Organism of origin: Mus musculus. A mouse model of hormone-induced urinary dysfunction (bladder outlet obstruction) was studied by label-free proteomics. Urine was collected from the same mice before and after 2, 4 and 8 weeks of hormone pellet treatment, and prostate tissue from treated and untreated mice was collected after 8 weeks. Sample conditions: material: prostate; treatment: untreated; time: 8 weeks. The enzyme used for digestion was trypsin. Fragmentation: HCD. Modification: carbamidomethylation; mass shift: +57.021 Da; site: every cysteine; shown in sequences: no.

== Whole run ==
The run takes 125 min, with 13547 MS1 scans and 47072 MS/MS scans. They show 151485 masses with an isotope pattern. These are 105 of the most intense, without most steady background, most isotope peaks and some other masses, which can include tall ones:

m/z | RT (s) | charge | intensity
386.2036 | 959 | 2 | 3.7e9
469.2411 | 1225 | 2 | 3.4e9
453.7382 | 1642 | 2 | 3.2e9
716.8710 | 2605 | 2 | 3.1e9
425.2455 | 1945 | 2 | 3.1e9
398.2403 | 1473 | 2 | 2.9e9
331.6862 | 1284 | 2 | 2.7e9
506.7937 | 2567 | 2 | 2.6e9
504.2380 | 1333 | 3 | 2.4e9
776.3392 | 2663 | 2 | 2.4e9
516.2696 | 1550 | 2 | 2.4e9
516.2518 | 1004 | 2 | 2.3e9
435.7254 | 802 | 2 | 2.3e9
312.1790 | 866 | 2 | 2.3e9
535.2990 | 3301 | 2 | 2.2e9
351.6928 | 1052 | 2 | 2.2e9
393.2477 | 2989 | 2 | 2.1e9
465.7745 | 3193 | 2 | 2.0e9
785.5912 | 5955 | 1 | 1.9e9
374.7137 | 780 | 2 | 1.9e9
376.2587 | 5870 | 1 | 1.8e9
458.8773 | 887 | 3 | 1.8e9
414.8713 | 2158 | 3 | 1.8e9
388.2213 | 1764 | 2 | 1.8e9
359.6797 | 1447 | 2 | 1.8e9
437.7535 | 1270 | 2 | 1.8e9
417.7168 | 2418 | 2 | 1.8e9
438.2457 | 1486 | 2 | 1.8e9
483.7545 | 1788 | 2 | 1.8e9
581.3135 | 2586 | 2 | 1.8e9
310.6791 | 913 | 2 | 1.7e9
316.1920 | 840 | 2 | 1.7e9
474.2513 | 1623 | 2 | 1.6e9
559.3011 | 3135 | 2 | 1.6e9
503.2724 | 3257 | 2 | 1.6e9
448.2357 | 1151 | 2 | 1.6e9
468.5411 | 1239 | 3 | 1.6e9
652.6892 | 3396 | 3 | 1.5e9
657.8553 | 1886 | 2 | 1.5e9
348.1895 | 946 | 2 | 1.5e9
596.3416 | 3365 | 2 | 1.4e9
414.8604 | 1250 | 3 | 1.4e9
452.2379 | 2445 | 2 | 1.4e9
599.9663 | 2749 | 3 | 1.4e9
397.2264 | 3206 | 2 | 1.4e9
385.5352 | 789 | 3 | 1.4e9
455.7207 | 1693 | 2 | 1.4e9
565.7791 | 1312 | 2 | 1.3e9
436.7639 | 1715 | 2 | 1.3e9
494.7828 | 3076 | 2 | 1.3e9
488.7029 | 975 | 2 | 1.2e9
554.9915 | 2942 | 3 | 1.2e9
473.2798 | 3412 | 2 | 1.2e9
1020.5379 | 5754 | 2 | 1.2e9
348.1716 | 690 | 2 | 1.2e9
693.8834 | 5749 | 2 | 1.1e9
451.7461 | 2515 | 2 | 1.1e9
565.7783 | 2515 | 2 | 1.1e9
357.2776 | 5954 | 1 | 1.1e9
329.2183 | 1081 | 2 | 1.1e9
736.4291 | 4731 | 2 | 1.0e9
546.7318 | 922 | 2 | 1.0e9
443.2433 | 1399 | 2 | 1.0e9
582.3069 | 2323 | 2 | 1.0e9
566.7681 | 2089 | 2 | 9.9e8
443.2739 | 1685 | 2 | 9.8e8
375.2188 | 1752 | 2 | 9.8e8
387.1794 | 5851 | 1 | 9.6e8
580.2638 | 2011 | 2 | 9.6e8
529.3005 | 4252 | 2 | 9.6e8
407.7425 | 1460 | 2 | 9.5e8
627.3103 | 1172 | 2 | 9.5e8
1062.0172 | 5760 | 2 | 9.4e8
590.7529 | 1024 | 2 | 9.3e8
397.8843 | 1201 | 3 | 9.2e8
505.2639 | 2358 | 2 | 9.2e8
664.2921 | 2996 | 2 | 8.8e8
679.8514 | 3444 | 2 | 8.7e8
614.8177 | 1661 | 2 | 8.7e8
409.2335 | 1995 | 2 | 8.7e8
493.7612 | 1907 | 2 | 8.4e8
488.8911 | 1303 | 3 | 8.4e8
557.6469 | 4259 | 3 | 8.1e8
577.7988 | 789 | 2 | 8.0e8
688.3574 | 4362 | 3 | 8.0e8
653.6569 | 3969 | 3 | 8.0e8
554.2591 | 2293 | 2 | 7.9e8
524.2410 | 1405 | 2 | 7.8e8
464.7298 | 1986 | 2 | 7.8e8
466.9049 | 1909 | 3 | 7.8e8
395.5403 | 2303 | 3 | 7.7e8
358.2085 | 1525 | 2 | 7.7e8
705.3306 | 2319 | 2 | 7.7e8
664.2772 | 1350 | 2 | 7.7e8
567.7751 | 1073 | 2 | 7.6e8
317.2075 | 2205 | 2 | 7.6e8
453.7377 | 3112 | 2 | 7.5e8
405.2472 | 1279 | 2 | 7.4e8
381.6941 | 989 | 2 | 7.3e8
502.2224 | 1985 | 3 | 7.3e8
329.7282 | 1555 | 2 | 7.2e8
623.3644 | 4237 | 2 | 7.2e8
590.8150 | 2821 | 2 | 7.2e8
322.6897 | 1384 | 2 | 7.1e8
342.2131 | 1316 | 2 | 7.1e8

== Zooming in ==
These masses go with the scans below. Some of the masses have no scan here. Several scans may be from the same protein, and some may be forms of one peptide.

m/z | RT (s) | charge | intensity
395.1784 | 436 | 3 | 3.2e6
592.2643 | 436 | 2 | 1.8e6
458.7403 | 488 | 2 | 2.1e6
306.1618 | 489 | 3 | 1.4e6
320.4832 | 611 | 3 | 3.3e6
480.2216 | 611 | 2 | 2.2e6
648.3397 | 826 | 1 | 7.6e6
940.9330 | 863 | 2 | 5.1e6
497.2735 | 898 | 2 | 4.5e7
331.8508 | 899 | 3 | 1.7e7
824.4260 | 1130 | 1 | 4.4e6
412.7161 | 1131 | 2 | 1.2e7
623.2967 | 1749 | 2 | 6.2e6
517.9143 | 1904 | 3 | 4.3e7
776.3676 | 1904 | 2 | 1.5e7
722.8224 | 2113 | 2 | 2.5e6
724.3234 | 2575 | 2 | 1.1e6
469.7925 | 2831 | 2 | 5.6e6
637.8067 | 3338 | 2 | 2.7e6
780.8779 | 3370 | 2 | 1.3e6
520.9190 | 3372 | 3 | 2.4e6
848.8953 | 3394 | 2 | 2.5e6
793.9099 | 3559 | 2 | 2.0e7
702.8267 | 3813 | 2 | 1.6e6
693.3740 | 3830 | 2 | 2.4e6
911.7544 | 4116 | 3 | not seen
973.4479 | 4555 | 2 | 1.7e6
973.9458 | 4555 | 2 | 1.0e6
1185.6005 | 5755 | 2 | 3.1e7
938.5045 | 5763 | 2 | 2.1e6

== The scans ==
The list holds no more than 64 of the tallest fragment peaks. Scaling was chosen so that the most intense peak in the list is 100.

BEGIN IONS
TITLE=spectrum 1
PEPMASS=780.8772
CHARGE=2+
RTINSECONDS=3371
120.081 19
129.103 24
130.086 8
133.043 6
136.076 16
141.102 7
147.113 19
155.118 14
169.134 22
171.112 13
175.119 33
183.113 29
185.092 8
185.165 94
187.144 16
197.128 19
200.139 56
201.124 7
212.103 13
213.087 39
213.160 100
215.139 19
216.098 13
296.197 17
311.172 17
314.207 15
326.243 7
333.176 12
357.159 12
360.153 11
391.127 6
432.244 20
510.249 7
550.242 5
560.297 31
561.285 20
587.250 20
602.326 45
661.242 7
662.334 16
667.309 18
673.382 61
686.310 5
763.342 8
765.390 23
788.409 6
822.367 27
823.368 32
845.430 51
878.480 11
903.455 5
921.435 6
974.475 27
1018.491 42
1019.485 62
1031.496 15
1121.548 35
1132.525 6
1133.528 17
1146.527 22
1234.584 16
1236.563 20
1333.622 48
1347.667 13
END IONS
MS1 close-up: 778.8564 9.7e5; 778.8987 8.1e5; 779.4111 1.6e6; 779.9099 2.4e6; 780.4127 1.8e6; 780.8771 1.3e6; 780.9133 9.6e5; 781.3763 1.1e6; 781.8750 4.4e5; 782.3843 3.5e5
Assignment: NIPDFEGDLPCKR [99%]
From: Mucin-19 (Muc19, Q6PZE0)
Peak labels: F immonium (120.081); C(cam) immonium (133.043); y_1 (175.119); a_2 (200.139); int PDF (360.153); y_4 (560.297); int PDFEGD (661.242); y_11^2 (667.309); y_5 (673.382); y_6 (788.409); y_7 (845.430); y_8 (974.475); y_9 (1121.548); y_10 (1236.563); y_11 (1333.622)
Apparently also in the isolation window: IVLTNPVCTEVGEK (2+), giving y_1 (147.113); b_2 (213.160); b_3 (326.243); y_3 (333.176); y_4 (432.244); y_5 (561.285); y_6 (662.334); y_7 (822.367); y_8 (921.435); y_9 (1018.491); y_10 (1132.525)

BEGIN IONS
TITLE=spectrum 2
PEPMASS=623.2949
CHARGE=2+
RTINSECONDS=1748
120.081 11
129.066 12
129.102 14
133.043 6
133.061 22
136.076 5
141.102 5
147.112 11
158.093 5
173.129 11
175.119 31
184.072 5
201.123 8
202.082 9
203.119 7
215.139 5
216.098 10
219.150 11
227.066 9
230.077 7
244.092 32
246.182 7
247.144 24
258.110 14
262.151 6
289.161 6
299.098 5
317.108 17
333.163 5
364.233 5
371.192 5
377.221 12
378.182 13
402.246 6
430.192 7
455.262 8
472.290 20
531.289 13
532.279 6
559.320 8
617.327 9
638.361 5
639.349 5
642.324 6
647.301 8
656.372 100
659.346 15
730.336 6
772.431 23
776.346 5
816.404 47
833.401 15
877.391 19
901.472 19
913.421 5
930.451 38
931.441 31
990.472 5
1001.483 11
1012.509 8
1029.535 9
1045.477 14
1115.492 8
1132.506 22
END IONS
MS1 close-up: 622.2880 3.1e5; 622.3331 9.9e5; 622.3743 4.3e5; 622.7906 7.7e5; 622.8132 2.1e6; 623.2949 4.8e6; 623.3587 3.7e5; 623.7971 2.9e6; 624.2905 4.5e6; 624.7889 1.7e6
Assignment: ISNDCPSPLSR [99%]
From: Mucin-19 (Muc19, Q6PZE0)
Peak labels: C(cam) immonium (133.043); y_1-17 (158.093); a_2 (173.129); y_1 (175.119); b_2 (201.123); y_2 (262.151); int SND-18 (299.098); int SND (317.108); b_4 (430.192); y_4-17 (455.262); y_4 (472.290); y_5 (559.320); y_6-18 (638.361); y_6-17 (639.349); y_6 (656.372); y_7 (816.404); y_8-18 (913.421); y_9 (1045.477); y_10 (1132.506)

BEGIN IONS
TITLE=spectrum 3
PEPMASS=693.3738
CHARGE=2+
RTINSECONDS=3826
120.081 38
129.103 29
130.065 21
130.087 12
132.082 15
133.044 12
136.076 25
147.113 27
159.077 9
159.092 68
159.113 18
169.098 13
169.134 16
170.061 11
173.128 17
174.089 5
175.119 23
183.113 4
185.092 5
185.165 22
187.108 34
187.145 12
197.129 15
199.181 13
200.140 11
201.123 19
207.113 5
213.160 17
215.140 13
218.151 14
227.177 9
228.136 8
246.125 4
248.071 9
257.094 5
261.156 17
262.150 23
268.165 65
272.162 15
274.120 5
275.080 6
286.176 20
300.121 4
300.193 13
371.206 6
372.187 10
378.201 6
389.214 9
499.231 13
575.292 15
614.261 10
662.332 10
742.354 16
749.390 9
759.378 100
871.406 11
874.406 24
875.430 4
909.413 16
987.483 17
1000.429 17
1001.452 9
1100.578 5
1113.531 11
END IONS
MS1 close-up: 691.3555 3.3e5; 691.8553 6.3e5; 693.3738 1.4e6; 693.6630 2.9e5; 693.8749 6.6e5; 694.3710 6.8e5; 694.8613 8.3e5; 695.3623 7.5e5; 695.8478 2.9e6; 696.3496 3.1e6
Assignment: VSVILDPSWQNK [99%]
From: Mucin-19 (Muc19, Q6PZE0)
Peak labels: y_1-18 (129.103); y_1-17 (130.087); y_1 (147.113); W immonium (159.092); a_2 (159.113); b_2-18 (169.098); int PS (185.092); int VI-28 (185.165); b_2 (187.108); int IL-28 (199.181); int VI (213.160); int IL (227.177); int SW-28 (246.125); y_2 (261.156); b_3-18 (268.165); int SW (274.120); b_3 (286.176); int DPS (300.121); int SVI (300.193); y_3-18 (371.206); y_3-17 (372.187); y_3 (389.214); int PSWQ (499.231); y_4 (575.292); y_5 (662.332); y_6-17 (742.354); y_6 (759.378); y_7 (874.406); y_8 (987.483); y_9 (1100.578)

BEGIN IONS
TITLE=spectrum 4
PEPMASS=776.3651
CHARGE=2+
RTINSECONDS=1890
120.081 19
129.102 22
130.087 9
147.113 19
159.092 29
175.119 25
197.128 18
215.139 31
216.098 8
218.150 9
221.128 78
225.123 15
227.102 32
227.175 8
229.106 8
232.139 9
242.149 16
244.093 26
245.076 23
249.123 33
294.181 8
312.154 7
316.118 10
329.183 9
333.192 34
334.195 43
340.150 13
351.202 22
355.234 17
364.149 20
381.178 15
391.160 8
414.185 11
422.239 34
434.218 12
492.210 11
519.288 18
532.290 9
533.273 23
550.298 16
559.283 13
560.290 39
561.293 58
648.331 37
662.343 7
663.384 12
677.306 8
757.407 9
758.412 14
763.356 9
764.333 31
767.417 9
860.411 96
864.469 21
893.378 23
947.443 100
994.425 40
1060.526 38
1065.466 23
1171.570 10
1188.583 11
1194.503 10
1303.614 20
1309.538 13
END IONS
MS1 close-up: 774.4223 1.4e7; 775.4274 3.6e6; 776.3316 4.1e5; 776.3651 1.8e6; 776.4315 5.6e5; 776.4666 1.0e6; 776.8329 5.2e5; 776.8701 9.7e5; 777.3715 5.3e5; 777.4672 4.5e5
Assignment: TFDQLSPDESKER [99%]
From: Reticulocalbin-1 (Rcn1, Q05186)
Peak labels: F immonium (120.081); y_1 (175.119); a_2 (221.128); b_2 (249.123); int QLS (329.183); b_3 (364.149); int FDQ (391.160); b_4 (492.210); y_4 (519.288); y_5 (648.331); y_6 (763.356); y_7 (860.411); y_8 (947.443); y_9 (1060.526); y_10 (1188.583); y_11 (1303.614)
Apparently also in the isolation window: ELDEATESNEAMGR (2+), giving y_2 (232.139); y_4 (434.218); y_6 (677.306); y_7 (764.333); y_8 (893.378); y_9 (994.425); y_10 (1065.466); y_11 (1194.503); y_12 (1309.538)

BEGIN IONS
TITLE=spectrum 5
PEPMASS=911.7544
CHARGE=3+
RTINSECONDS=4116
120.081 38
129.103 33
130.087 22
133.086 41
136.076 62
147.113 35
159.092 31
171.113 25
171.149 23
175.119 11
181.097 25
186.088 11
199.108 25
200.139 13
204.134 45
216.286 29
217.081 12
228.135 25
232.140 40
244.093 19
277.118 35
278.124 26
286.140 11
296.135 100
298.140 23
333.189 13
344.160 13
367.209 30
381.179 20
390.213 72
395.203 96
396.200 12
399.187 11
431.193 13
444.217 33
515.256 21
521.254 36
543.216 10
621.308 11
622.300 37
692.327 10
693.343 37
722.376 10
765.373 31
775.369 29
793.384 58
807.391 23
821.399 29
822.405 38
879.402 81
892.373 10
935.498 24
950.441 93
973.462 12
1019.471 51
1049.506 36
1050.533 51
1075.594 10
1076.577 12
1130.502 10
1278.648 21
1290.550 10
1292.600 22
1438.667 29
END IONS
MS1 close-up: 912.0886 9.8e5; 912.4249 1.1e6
Assignment: ASHVPEATPTYSEANEVAGEATMWGK [99%]
From: Mucin-19 (Muc19, Q6PZE0)
Peak labels: y_1-18 (129.103); y_1-17 (130.087); Y immonium (136.076); y_1 (147.113); W immonium (159.092); int VA (171.113); int TP-18 (181.097); int AN (186.088); int TP (199.108); y_2 (204.134); int SE (217.081); int VAG (228.135); int NE (244.093); b_3-18 (278.124); b_3 (296.135); int PEA (298.140); a_4 (367.209); y_3 (390.213); b_4 (395.203); int PEAT (399.187); y_4 (521.254); y_5 (622.300); y_6 (693.343); b_8-18 (775.369); b_8 (793.384); y_8 (879.402); y_9 (950.441); b_10-18 (973.462); y_10 (1049.506); y_12 (1292.600)

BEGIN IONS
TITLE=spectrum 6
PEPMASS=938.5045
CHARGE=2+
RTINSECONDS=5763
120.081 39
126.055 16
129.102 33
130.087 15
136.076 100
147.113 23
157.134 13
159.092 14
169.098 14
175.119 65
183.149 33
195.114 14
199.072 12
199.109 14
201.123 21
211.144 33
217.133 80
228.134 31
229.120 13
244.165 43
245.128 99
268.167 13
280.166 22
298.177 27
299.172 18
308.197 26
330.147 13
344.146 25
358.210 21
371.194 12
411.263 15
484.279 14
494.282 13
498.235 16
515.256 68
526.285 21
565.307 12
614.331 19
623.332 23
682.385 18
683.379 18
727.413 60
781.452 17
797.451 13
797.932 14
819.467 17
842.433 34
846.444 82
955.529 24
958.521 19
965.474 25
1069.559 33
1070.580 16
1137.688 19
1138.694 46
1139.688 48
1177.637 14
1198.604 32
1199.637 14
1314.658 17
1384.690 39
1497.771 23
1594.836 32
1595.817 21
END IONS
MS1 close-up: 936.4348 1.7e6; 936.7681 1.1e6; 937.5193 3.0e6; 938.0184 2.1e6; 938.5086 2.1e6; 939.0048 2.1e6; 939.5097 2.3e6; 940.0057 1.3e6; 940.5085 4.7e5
Assignment: ALPPLWENLDLVPAGDR [99%]
From: Carbonic anhydrase 5B, mitochondrial (Ca5b, Q9QZA0)
Peak labels: a_2 (157.134); W immonium (159.092); y_1 (175.119); int VPA (268.167); int LPP (308.197); y_3-17 (330.147); y_5-17 (498.235); y_5 (515.256); y_10-18^2 (526.285); y_6 (614.331); y_7 (727.413); y_8 (842.433); y_15^2 (846.444); y_9 (955.529); y_10 (1069.559); y_11 (1198.604); y_12 (1384.690); y_13 (1497.771); y_14 (1594.836)

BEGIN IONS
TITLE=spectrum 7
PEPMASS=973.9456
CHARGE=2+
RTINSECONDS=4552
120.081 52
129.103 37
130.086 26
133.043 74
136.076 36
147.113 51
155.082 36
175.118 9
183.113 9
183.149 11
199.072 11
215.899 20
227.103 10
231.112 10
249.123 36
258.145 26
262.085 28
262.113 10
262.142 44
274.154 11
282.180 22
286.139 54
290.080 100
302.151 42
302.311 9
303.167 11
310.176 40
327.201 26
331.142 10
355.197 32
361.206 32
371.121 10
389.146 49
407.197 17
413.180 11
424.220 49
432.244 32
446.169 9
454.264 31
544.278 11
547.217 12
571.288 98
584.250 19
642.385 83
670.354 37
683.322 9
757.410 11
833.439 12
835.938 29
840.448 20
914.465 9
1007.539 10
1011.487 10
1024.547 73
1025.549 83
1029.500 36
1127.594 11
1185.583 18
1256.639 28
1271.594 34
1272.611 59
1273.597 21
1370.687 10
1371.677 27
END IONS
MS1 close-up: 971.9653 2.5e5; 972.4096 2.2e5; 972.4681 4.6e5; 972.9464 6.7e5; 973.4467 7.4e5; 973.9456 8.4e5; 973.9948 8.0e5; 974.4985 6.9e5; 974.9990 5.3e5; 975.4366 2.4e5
Assignment: DGLCEVSCPSGLVFNYK via the M+2 peak [99%]
From: Mucin-19 (Muc19, Q6PZE0)
Peak labels: F immonium (120.081); y_1-18 (129.103); y_1-17 (130.086); C(cam) immonium (133.043); Y immonium (136.076); y_1 (147.113); a_3 (258.145); b_3 (286.139); y_2 (310.176); int GLC (331.142); int PSGL (355.197); y_3-17 (407.197); y_3 (424.220); b_4 (446.169); int PSGLV (454.264); y_4 (571.288); y_5 (670.354); y_7 (840.448); y_9 (1024.547); y_9 M+1 (1025.549); y_11 (1271.594); y_12 (1370.687)

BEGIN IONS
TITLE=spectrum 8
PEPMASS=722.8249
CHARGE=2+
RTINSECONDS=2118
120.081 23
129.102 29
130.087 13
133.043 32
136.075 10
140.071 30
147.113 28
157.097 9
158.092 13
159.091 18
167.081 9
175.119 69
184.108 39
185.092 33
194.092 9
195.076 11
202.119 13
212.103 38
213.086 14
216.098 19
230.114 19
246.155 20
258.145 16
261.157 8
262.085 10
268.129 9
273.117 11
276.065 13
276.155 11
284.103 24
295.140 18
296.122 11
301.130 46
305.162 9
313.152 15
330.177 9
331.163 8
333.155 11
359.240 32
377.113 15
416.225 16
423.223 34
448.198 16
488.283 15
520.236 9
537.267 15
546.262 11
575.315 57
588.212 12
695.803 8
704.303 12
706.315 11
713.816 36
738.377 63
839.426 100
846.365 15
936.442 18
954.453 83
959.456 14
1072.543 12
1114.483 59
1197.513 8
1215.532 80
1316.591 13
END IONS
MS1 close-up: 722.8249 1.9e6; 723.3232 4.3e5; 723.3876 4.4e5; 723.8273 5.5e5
Assignment: QTTCDTYSELAR [99%]
From: Mucin-19 (Muc19, Q6PZE0)
Peak labels: C(cam) immonium (133.043); Y immonium (136.075); y_1-17 (158.092); y_1 (175.119); a_2 (202.119); b_2-18 (212.103); b_2-17 (213.086); b_2 (230.114); y_2 (246.155); int TC (262.085); int CD (276.065); b_3-18 (313.152); b_3 (331.163); y_3 (359.240); int TCD (377.113); y_4 (488.283); y_5 (575.315); b_5-18 (588.212); p-18^2 (713.816); y_6 (738.377); y_7 (839.426); y_8-18 (936.442); y_8 (954.453); y_9 (1114.483); y_10-18 (1197.513); y_10 (1215.532)

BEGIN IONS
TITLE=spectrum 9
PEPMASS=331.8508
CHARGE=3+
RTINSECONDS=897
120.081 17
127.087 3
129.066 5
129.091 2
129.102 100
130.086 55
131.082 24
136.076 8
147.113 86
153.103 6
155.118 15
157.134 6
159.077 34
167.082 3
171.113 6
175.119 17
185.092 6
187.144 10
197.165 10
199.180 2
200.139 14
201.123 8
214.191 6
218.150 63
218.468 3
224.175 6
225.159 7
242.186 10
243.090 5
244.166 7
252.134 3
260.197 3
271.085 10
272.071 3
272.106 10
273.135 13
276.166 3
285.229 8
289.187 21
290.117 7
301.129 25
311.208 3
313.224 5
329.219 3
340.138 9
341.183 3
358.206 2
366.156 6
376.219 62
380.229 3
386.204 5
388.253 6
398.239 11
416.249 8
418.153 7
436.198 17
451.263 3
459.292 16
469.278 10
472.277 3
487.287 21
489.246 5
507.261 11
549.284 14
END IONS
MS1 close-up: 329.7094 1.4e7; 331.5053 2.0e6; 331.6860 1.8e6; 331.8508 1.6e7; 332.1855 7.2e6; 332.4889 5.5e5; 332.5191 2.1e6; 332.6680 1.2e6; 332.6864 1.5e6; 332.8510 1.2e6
Assignment: KLSSAMSAAK [99%]
From: Malate dehydrogenase, cytoplasmic (Mdh1, P14152)
Peak labels: y_1-18 (129.102); y_1-17 (130.086); int SA-28 (131.082); y_1 (147.113); int SA (159.077); y_2-18 (200.139); y_2-17 (201.123); a_2 (214.191); y_2 (218.150); b_2-18 (224.175); b_2-17 (225.159); b_2 (242.186); int SAM-18 (272.106); y_3 (289.187); int SAM (290.117); b_3-18 (311.208); b_3 (329.219); y_4-18 (358.206); y_4 (376.219); a_4 (388.253); b_4-18 (398.239); b_4 (416.249); a_5 (459.292); b_5-18 (469.278); b_5 (487.287); y_5-18 (489.246); y_5 (507.261)

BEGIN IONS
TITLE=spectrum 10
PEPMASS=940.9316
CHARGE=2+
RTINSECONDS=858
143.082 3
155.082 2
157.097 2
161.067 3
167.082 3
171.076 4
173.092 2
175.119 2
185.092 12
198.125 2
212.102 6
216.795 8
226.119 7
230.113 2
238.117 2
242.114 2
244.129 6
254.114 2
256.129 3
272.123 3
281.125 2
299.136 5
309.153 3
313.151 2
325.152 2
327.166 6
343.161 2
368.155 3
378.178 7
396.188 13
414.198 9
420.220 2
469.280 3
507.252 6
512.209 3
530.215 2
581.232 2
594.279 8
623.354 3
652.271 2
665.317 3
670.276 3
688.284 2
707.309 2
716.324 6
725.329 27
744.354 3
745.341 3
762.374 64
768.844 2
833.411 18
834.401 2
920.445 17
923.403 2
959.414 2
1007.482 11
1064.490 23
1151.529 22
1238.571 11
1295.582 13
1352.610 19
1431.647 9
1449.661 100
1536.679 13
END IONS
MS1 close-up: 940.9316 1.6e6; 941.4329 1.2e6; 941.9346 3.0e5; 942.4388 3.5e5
Assignment: AATTSPGGSSGSSAPASSTSGR [99%]
From: Mucin-19 (Muc19, Q6PZE0)
Peak labels: b_2 (143.082); int PG (155.082); int SP-28 (157.097); int SP-18 (167.082); int AT (173.092); y_1 (175.119); int SP (185.092); int PGG (212.102); b_3-18 (226.119); int SAP-18 (238.117); int SPG (242.114); b_3 (244.129); int SAP (256.129); int SPGG (299.136); b_4-18 (327.166); int TSPG (343.161); b_5-18 (414.198); y_4 (420.220); y_5 (507.252); y_6 (594.279); y_7 (665.317); y_17-18^2 (716.324); y_17^2 (725.329); y_8-18 (744.354); y_8-17 (745.341); y_8 (762.374); y_18^2 (768.844); y_9 (833.411); y_10 (920.445); y_11 (1007.482); y_12 (1064.490); y_13 (1151.529); y_14 (1238.571); y_15 (1295.582); y_16 (1352.610); y_17-18 (1431.647); y_17 (1449.661); y_18 (1536.679)

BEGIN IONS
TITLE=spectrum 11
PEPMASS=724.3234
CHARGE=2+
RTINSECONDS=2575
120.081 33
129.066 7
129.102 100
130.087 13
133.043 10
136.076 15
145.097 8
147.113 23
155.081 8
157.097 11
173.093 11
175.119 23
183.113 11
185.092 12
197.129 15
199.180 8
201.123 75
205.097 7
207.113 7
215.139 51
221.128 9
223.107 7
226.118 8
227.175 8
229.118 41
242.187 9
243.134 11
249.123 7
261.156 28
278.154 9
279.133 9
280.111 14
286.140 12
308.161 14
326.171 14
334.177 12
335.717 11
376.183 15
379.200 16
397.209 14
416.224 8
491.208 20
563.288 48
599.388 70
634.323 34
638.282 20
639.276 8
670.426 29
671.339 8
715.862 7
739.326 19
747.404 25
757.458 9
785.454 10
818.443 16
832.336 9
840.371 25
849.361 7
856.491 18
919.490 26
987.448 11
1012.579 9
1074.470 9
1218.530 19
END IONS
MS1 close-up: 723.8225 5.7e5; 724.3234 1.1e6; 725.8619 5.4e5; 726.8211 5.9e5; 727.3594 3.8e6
Assignment: VEGSSFTTFDDNK via the M+1 peak [99%]
From: Mucin-19 (Muc19, Q6PZE0)
Peak labels: F immonium (120.081); y_1-18 (129.102); y_1-17 (130.087); y_1 (147.113); a_2 (201.123); b_2 (229.118); y_2 (261.156); b_3 (286.140); y_3 (376.183); y_4 (491.208); y_5 (638.282); y_6 (739.326); y_7 (840.371); y_8 (987.448); y_9 (1074.470); y_11 (1218.530)

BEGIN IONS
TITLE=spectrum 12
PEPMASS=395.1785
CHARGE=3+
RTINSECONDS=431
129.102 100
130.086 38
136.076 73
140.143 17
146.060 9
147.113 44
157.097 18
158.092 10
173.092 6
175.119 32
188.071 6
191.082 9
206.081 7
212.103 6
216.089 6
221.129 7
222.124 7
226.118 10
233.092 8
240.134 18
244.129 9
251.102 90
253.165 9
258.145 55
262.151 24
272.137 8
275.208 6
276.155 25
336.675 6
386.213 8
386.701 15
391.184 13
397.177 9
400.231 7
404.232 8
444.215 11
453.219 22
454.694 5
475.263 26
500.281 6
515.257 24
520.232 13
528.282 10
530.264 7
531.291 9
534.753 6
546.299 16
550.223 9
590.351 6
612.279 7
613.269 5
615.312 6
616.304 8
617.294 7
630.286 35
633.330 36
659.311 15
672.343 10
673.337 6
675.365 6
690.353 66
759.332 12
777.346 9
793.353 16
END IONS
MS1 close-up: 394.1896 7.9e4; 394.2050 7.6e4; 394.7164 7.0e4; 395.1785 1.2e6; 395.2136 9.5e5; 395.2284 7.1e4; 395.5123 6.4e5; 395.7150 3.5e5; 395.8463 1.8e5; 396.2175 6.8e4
Assignment: DYDRDKDEK [99%]
From: Reticulocalbin-1 (Rcn1, Q05186)
Peak labels: y_1-18 (129.102); y_1-17 (130.086); Y immonium (136.076); y_1 (147.113); a_2 (251.102); y_2-18 (258.145); y_2 (276.155); y_6-18^2 (386.701); y_3 (391.184); b_6^2 (397.177); int RDK (400.231); y_7-18^2 (444.215); y_7^2 (453.219); b_7^2 (454.694); int DRDK (515.257); y_8^2 (534.753); b_4 (550.223); y_5-18 (616.304); b_6 (793.353)
Apparently also in the isolation window: VGSAAQTR (2+), giving b_2 (157.097); y_1 (175.119); b_3 (244.129); y_4 (475.263); y_5 (546.299); b_7 (615.312); y_6 (633.330); y_7 (690.353)

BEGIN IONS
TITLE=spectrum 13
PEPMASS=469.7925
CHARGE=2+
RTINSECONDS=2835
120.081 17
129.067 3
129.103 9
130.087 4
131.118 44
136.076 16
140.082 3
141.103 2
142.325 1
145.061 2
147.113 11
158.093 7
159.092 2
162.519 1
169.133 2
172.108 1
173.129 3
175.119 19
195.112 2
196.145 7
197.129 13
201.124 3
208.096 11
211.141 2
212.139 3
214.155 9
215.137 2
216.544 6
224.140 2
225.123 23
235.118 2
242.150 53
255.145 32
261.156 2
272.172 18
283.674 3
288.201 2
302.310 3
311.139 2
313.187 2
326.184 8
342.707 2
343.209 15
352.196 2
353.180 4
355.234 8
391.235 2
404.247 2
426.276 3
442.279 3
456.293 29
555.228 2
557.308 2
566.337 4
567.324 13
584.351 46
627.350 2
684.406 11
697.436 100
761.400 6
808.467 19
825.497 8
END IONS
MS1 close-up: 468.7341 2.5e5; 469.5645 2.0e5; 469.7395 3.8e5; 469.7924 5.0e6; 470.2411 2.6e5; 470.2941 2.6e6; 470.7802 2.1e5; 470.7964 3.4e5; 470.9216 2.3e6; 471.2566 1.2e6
Assignment: LQIQLAPR [99%]
From: Mucin-19 (Muc19, Q6PZE0)
Peak labels: y_1-17 (158.093); y_1 (175.119); a_2 (214.155); b_2-18 (224.140); b_2-17 (225.123); b_2 (242.150); y_2-17 (255.145); y_2 (272.172); int QLA (313.187); y_3-17 (326.184); y_3 (343.209); b_3 (355.234); y_4 (456.293); y_5-17 (567.324); y_5 (584.351); y_6 (697.436); y_7-17 (808.467); y_7 (825.497)

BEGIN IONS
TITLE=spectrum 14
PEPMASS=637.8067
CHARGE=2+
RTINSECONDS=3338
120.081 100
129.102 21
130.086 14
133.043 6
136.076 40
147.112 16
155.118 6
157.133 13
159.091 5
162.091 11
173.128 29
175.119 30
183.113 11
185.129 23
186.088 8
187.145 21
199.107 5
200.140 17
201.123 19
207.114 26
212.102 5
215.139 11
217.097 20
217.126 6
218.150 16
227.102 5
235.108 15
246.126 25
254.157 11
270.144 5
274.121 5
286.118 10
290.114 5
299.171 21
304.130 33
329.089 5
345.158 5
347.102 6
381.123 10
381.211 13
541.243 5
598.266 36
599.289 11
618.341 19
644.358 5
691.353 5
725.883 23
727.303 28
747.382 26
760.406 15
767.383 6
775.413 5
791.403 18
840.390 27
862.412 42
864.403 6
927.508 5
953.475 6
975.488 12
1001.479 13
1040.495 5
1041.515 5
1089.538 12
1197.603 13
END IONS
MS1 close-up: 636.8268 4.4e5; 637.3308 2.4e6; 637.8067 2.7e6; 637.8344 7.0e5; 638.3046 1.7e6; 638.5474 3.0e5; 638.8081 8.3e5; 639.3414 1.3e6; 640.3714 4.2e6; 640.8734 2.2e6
Assignment: FSSLLEGCYAK [99%]
From: Mucin-19 (Muc19, Q6PZE0)
Peak labels: F immonium (120.081); y_1-18 (129.102); y_1-17 (130.086); C(cam) immonium (133.043); Y immonium (136.076); y_1 (147.112); y_2-18 (200.140); y_2-17 (201.123); a_2 (207.114); b_2-18 (217.097); y_2 (218.150); b_2 (235.108); b_3-18 (304.130); int EGC-18 (329.089); int EGC (347.102); int GCY (381.123); y_3 (381.211); y_4 (541.243); y_5 (598.266); y_6 (727.303); y_7 (840.390); y_8 (953.475)
Apparently also in the isolation window: LANIDEAMLQR (2+), giving y_1 (175.119); b_2 (185.129); b_3 (299.171); y_5 (618.341); y_6 (747.382); y_7 (862.412); y_8 (975.488); y_9 (1089.538)

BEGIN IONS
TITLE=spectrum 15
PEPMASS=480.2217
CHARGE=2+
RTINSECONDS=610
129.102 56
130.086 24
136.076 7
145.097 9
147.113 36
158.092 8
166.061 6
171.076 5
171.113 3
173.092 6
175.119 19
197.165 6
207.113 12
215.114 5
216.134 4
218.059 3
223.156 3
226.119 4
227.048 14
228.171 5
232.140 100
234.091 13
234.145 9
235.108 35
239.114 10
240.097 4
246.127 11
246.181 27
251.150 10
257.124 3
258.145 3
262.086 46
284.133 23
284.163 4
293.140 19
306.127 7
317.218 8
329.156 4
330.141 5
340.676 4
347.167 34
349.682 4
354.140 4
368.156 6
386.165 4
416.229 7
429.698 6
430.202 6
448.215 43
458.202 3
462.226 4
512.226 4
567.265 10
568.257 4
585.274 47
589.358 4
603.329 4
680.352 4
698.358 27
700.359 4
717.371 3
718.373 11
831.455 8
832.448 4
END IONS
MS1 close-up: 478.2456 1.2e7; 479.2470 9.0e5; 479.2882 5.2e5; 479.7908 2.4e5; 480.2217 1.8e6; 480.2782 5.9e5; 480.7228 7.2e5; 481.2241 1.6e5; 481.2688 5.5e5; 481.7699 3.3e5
Assignment: TCIHTN[+0.9840]GR [99%]
From: Cathepsin B (Ctsb, P10605)
Peak labels: y_1-17 (158.092); y_1 (175.119); y_2-17 (215.114); int IH-28 (223.156); y_2 (232.140); a_2 (234.091); int HT (239.114); int IH (251.150); b_2 (262.086); y_5-18^2 (284.133); y_5^2 (293.140); y_3-18 (329.156); y_3-17 (330.141); y_6-18^2 (340.676); y_3 (347.167); y_6^2 (349.682); int HTN[+0.9840] (354.140); y_7^2 (429.698); y_4-18 (430.202); y_4 (448.215); b_4 (512.226); y_5-18 (567.265); y_5 (585.274); y_6-18 (680.352); y_6 (698.358)

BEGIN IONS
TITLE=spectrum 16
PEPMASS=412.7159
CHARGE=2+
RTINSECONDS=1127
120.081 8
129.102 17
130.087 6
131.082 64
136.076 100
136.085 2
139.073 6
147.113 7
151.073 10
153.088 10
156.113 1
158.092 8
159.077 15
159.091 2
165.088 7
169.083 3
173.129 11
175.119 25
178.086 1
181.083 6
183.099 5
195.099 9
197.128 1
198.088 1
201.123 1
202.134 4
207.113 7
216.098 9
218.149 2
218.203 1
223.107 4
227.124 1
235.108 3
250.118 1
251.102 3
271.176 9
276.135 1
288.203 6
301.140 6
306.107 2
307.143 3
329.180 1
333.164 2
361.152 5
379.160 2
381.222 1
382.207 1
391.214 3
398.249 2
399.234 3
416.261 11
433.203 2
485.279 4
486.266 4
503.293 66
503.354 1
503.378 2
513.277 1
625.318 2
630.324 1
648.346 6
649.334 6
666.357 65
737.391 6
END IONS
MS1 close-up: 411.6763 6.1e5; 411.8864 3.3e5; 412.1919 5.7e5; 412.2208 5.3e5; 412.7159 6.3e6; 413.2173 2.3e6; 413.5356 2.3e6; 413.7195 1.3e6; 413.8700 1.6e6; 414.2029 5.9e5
Assignment: SAYSQIR [99%]
From: Alpha-aminoadipic semialdehyde dehydrogenase (Aldh7a1, Q9DBF1)
Peak labels: a_2 (131.082); Y immonium (136.076); y_1-17 (158.092); b_2 (159.077); y_1 (175.119); int SQ-18 (198.088); int AY-28 (207.113); int SQ (216.098); int YS-28 (223.107); int AY (235.108); int YS (251.102); y_2-17 (271.176); y_2 (288.203); int SQI (329.180); int YSQ-18 (361.152); int YSQ (379.160); y_3-18 (398.249); y_3-17 (399.234); y_3 (416.261); y_4-18 (485.279); y_4-17 (486.266); y_4 (503.293); y_5-18 (648.346); y_5-17 (649.334); y_5 (666.357); y_6 (737.391)

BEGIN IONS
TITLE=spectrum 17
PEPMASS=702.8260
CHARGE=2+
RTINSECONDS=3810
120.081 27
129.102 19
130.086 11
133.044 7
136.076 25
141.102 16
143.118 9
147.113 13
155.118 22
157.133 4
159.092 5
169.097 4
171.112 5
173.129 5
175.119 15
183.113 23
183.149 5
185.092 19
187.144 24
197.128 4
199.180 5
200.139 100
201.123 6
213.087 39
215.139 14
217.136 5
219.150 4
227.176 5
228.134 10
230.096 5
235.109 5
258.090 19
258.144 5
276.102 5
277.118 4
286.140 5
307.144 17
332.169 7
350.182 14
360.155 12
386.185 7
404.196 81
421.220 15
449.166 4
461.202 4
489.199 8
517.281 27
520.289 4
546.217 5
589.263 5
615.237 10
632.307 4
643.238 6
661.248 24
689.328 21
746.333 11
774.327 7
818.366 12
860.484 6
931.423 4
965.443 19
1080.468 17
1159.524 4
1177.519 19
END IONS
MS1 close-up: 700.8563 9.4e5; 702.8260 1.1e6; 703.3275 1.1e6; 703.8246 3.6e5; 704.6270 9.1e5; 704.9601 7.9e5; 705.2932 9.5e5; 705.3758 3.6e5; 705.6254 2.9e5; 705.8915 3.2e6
Relative to scan 1, this peptide measures about 156.10 Da lighter. Shifted by that mass: that scan's y_4 to 404.196 (y_3 here), y_5 to 517.281 (y_4 here), y_6 to 632.307 (y_5 here), y_7 to 689.328 (y_6 here), y_8 to 818.366 (y_7 here).
Assignment: NIPDFEGDLPCK [99%]
From: Mucin-19 (Muc19, Q6PZE0)
Peak labels: F immonium (120.081); y_1-18 (129.102); y_1-17 (130.086); C(cam) immonium (133.044); y_1 (147.113); int PD-28 (185.092); a_2 (200.139); int PD (213.087); b_2 (228.134); int PC-28 (230.096); int PC (258.090); int FE (277.118); int GDL (286.140); y_2 (307.144); int PDF (360.155); y_3-18 (386.185); y_3 (404.196); int DFEG (449.166); int PDFE (489.199); y_4 (517.281); int PDFEG (546.217); y_10^2 (589.263); y_5 (632.307); int PDFEGD (661.248); y_6 (689.328); y_7 (818.366); y_8 (965.443); y_9 (1080.468); y_10 (1177.519)

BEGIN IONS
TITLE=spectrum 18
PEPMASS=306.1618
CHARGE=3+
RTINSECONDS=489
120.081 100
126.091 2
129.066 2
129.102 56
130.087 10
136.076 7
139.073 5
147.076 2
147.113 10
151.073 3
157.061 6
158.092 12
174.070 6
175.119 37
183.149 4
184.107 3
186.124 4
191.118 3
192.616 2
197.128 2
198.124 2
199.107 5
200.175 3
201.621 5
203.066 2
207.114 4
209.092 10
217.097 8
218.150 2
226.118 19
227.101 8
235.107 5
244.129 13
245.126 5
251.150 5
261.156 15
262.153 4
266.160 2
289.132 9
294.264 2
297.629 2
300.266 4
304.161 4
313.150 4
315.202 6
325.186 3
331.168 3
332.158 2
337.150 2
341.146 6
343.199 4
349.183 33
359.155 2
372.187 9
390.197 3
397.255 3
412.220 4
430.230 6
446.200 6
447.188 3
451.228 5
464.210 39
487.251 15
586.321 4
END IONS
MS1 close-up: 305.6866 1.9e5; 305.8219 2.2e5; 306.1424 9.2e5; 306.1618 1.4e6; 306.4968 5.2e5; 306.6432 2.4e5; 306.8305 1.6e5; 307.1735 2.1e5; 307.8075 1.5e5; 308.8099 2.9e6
Assignment: SDKVPENK [99%]
From: Coatomer subunit gamma-1 (Copg1, Q9QZE5) (or a close relative)
Peak labels: y_1-18 (129.102); y_1-17 (130.087); y_1 (147.113); b_2 (203.066); y_4^2 (244.129); y_2 (261.156); b_3-18 (313.150); y_3-18 (372.187); y_3 (390.197); b_4-18 (412.220); b_4 (430.230); y_4 (487.251); y_5 (586.321)

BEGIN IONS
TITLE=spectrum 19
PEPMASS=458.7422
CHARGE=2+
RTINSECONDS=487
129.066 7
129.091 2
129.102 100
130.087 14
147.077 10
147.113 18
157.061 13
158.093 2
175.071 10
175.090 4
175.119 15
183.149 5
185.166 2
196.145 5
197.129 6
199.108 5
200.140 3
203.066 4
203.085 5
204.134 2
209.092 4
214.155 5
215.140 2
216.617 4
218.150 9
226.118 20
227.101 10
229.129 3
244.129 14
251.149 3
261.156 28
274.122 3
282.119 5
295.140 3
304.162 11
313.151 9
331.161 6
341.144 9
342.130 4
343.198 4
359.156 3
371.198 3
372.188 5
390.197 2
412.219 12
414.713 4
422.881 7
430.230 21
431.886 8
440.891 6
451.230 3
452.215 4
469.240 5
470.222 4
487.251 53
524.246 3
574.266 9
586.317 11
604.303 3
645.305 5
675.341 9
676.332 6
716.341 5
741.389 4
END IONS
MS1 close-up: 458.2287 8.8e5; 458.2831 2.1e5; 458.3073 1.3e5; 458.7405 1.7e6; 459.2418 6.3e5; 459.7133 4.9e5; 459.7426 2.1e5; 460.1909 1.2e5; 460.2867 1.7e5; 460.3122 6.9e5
Same neutral mass as scan 18, at another charge and at about the same time. Recurring here: that scan's b_2, b_4, y_1, y_2, y_3, y_4, y_4^2 and y_5.
Assignment: SDKVPENK [99%]
From: Coatomer subunit gamma-1 (Copg1, Q9QZE5) (or a close relative)
Peak labels: y_1-18 (129.102); y_1-17 (130.087); y_1 (147.113); a_2 (175.071); b_2 (203.066); y_4^2 (244.129); y_2 (261.156); b_3-18 (313.151); b_3 (331.161); int PEN (341.144); int DKV (343.198); y_3-18 (372.188); y_3 (390.197); b_4-18 (412.219); b_4 (430.230); y_4-18 (469.240); y_4-17 (470.222); y_4 (487.251); y_5 (586.317)

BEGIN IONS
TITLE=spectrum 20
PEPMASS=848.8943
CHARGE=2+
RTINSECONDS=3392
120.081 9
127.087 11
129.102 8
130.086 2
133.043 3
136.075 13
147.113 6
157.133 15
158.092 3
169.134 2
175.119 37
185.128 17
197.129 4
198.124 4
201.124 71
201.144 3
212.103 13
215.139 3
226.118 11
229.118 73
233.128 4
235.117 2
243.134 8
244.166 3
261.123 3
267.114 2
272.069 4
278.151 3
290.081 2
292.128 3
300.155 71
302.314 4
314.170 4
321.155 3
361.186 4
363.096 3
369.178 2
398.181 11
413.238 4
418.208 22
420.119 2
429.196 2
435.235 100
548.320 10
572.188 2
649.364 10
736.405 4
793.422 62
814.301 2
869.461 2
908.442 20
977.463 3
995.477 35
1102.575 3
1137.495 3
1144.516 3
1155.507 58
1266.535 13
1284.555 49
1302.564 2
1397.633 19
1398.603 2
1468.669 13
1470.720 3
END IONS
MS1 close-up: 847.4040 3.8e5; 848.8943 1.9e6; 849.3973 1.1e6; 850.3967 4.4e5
Assignment: DIALECSDGSTIPYR [99%]
From: Mucin-19 (Muc19, Q6PZE0)
Peak labels: C(cam) immonium (133.043); Y immonium (136.075); int IA-28 (157.133); y_1-17 (158.092); y_1 (175.119); int IA (185.128); int TI-18 (197.129); a_2 (201.124); int TI (215.139); b_2 (229.118); int PY-28 (233.128); int LE (243.134); int PY (261.123); int EC-18 (272.069); int EC (290.081); b_3 (300.155); int ALE (314.170); y_2-17 (321.155); int CSD (363.096); b_4 (413.238); y_3-17 (418.208); int CSDG (420.119); y_3 (435.235); y_4 (548.320); y_5 (649.364); y_6 (736.405); y_7 (793.422); y_8 (908.442); y_9-18 (977.463); y_9 (995.477); y_10-18 (1137.495); y_10 (1155.507); y_11-18 (1266.535); y_11 (1284.555); y_12 (1397.633); y_13 (1468.669)

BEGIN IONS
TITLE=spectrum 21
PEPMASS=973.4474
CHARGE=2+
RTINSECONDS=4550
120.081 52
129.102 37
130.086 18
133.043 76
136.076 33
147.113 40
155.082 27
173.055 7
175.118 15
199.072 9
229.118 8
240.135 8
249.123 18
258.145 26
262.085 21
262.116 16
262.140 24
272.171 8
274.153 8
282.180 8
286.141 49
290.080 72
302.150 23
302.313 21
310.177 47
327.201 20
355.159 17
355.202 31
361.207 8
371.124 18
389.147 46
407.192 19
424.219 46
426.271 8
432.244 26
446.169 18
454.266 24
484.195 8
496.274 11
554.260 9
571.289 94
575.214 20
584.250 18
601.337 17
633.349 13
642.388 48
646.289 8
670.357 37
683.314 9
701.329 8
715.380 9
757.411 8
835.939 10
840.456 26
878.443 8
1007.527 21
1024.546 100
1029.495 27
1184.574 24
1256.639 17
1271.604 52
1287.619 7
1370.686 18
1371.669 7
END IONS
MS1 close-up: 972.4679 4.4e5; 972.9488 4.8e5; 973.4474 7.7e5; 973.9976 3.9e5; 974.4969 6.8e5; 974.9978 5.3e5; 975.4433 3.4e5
Assignment: DGLCEVSCPSGLVFNYK via the M+1 peak [99%]
From: Mucin-19 (Muc19, Q6PZE0)
Peak labels: F immonium (120.081); y_1-18 (129.102); y_1-17 (130.086); C(cam) immonium (133.043); Y immonium (136.076); y_1 (147.113); b_2 (173.055); int EV (229.118); a_3 (258.145); int CE-28 (262.085); b_3 (286.141); int CE (290.080); y_2 (310.177); int CEV (389.147); y_3-17 (407.192); y_3 (424.219); b_4 (446.169); int PSGLV (454.266); y_4-17 (554.260); y_4 (571.289); b_5 (575.214); int PSGLVF (601.337); y_5 (670.357); y_7 (840.456); y_9-17 (1007.527); y_9 (1024.546); y_10 (1184.574); y_11 (1271.604); y_12 (1370.686)

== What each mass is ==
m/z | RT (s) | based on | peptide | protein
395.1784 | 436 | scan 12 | DYDRDKDEK | Rcn1
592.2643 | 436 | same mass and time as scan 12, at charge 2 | DYDRDKDEK | Rcn1
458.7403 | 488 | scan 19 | SDKVPENK | Copg1 (or a close relative)
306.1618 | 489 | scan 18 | SDKVPENK | Copg1 (or a close relative)
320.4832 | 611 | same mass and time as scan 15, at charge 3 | TCIHTN[+0.9840]GR | Ctsb
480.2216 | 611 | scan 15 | TCIHTN[+0.9840]GR | Ctsb
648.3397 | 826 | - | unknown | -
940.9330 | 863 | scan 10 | AATTSPGGSSGSSAPASSTSGR | Muc19
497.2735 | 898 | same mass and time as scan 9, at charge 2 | KLSSAMSAAK | Mdh1
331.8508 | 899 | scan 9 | KLSSAMSAAK | Mdh1
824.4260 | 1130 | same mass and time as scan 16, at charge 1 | SAYSQIR | Aldh7a1
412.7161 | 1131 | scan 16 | SAYSQIR | Aldh7a1
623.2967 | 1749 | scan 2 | ISNDCPSPLSR | Muc19
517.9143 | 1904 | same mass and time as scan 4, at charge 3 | TFDQLSPDESKER | Rcn1
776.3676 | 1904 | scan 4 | TFDQLSPDESKER | Rcn1
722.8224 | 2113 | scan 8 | QTTCDTYSELAR | Muc19
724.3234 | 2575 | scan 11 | VEGSSFTTFDDNK via the M+1 peak | Muc19
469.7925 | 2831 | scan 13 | LQIQLAPR | Muc19
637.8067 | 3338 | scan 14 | FSSLLEGCYAK | Muc19
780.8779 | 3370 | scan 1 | NIPDFEGDLPCKR | Muc19
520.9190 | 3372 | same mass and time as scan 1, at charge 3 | NIPDFEGDLPCKR | Muc19
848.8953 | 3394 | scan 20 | DIALECSDGSTIPYR | Muc19
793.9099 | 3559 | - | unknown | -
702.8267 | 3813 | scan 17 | NIPDFEGDLPCK | Muc19
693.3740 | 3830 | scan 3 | VSVILDPSWQNK | Muc19
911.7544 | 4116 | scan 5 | ASHVPEATPTYSEANEVAGEATMWGK | Muc19
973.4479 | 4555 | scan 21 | DGLCEVSCPSGLVFNYK via the M+1 peak | Muc19
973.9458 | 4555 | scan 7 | DGLCEVSCPSGLVFNYK via the M+2 peak | Muc19
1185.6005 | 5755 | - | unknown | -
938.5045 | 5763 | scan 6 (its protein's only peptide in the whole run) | ALPPLWENLDLVPAGDR | Ca5b (rests on one peptide)

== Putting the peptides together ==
- Scans 1, 2, 3, 5, 7, 8, 10, 11, 13, 14, 17, 20 and 21: 12 peptides of Mucin-19 (Muc19, Q6PZE0). These scans cover residues 37-62, 202-212, 261-272, 396-408, 503-510, 647-663, 779-791, 973-984, 1151-1161, 1334-1355 and 7491-7505 of its 7524 residues.
- Scans 4 and 12: 2 peptides of Reticulocalbin-1 (Rcn1, Q05186). These scans cover residues 65-77 and 120-128 of its 325 residues.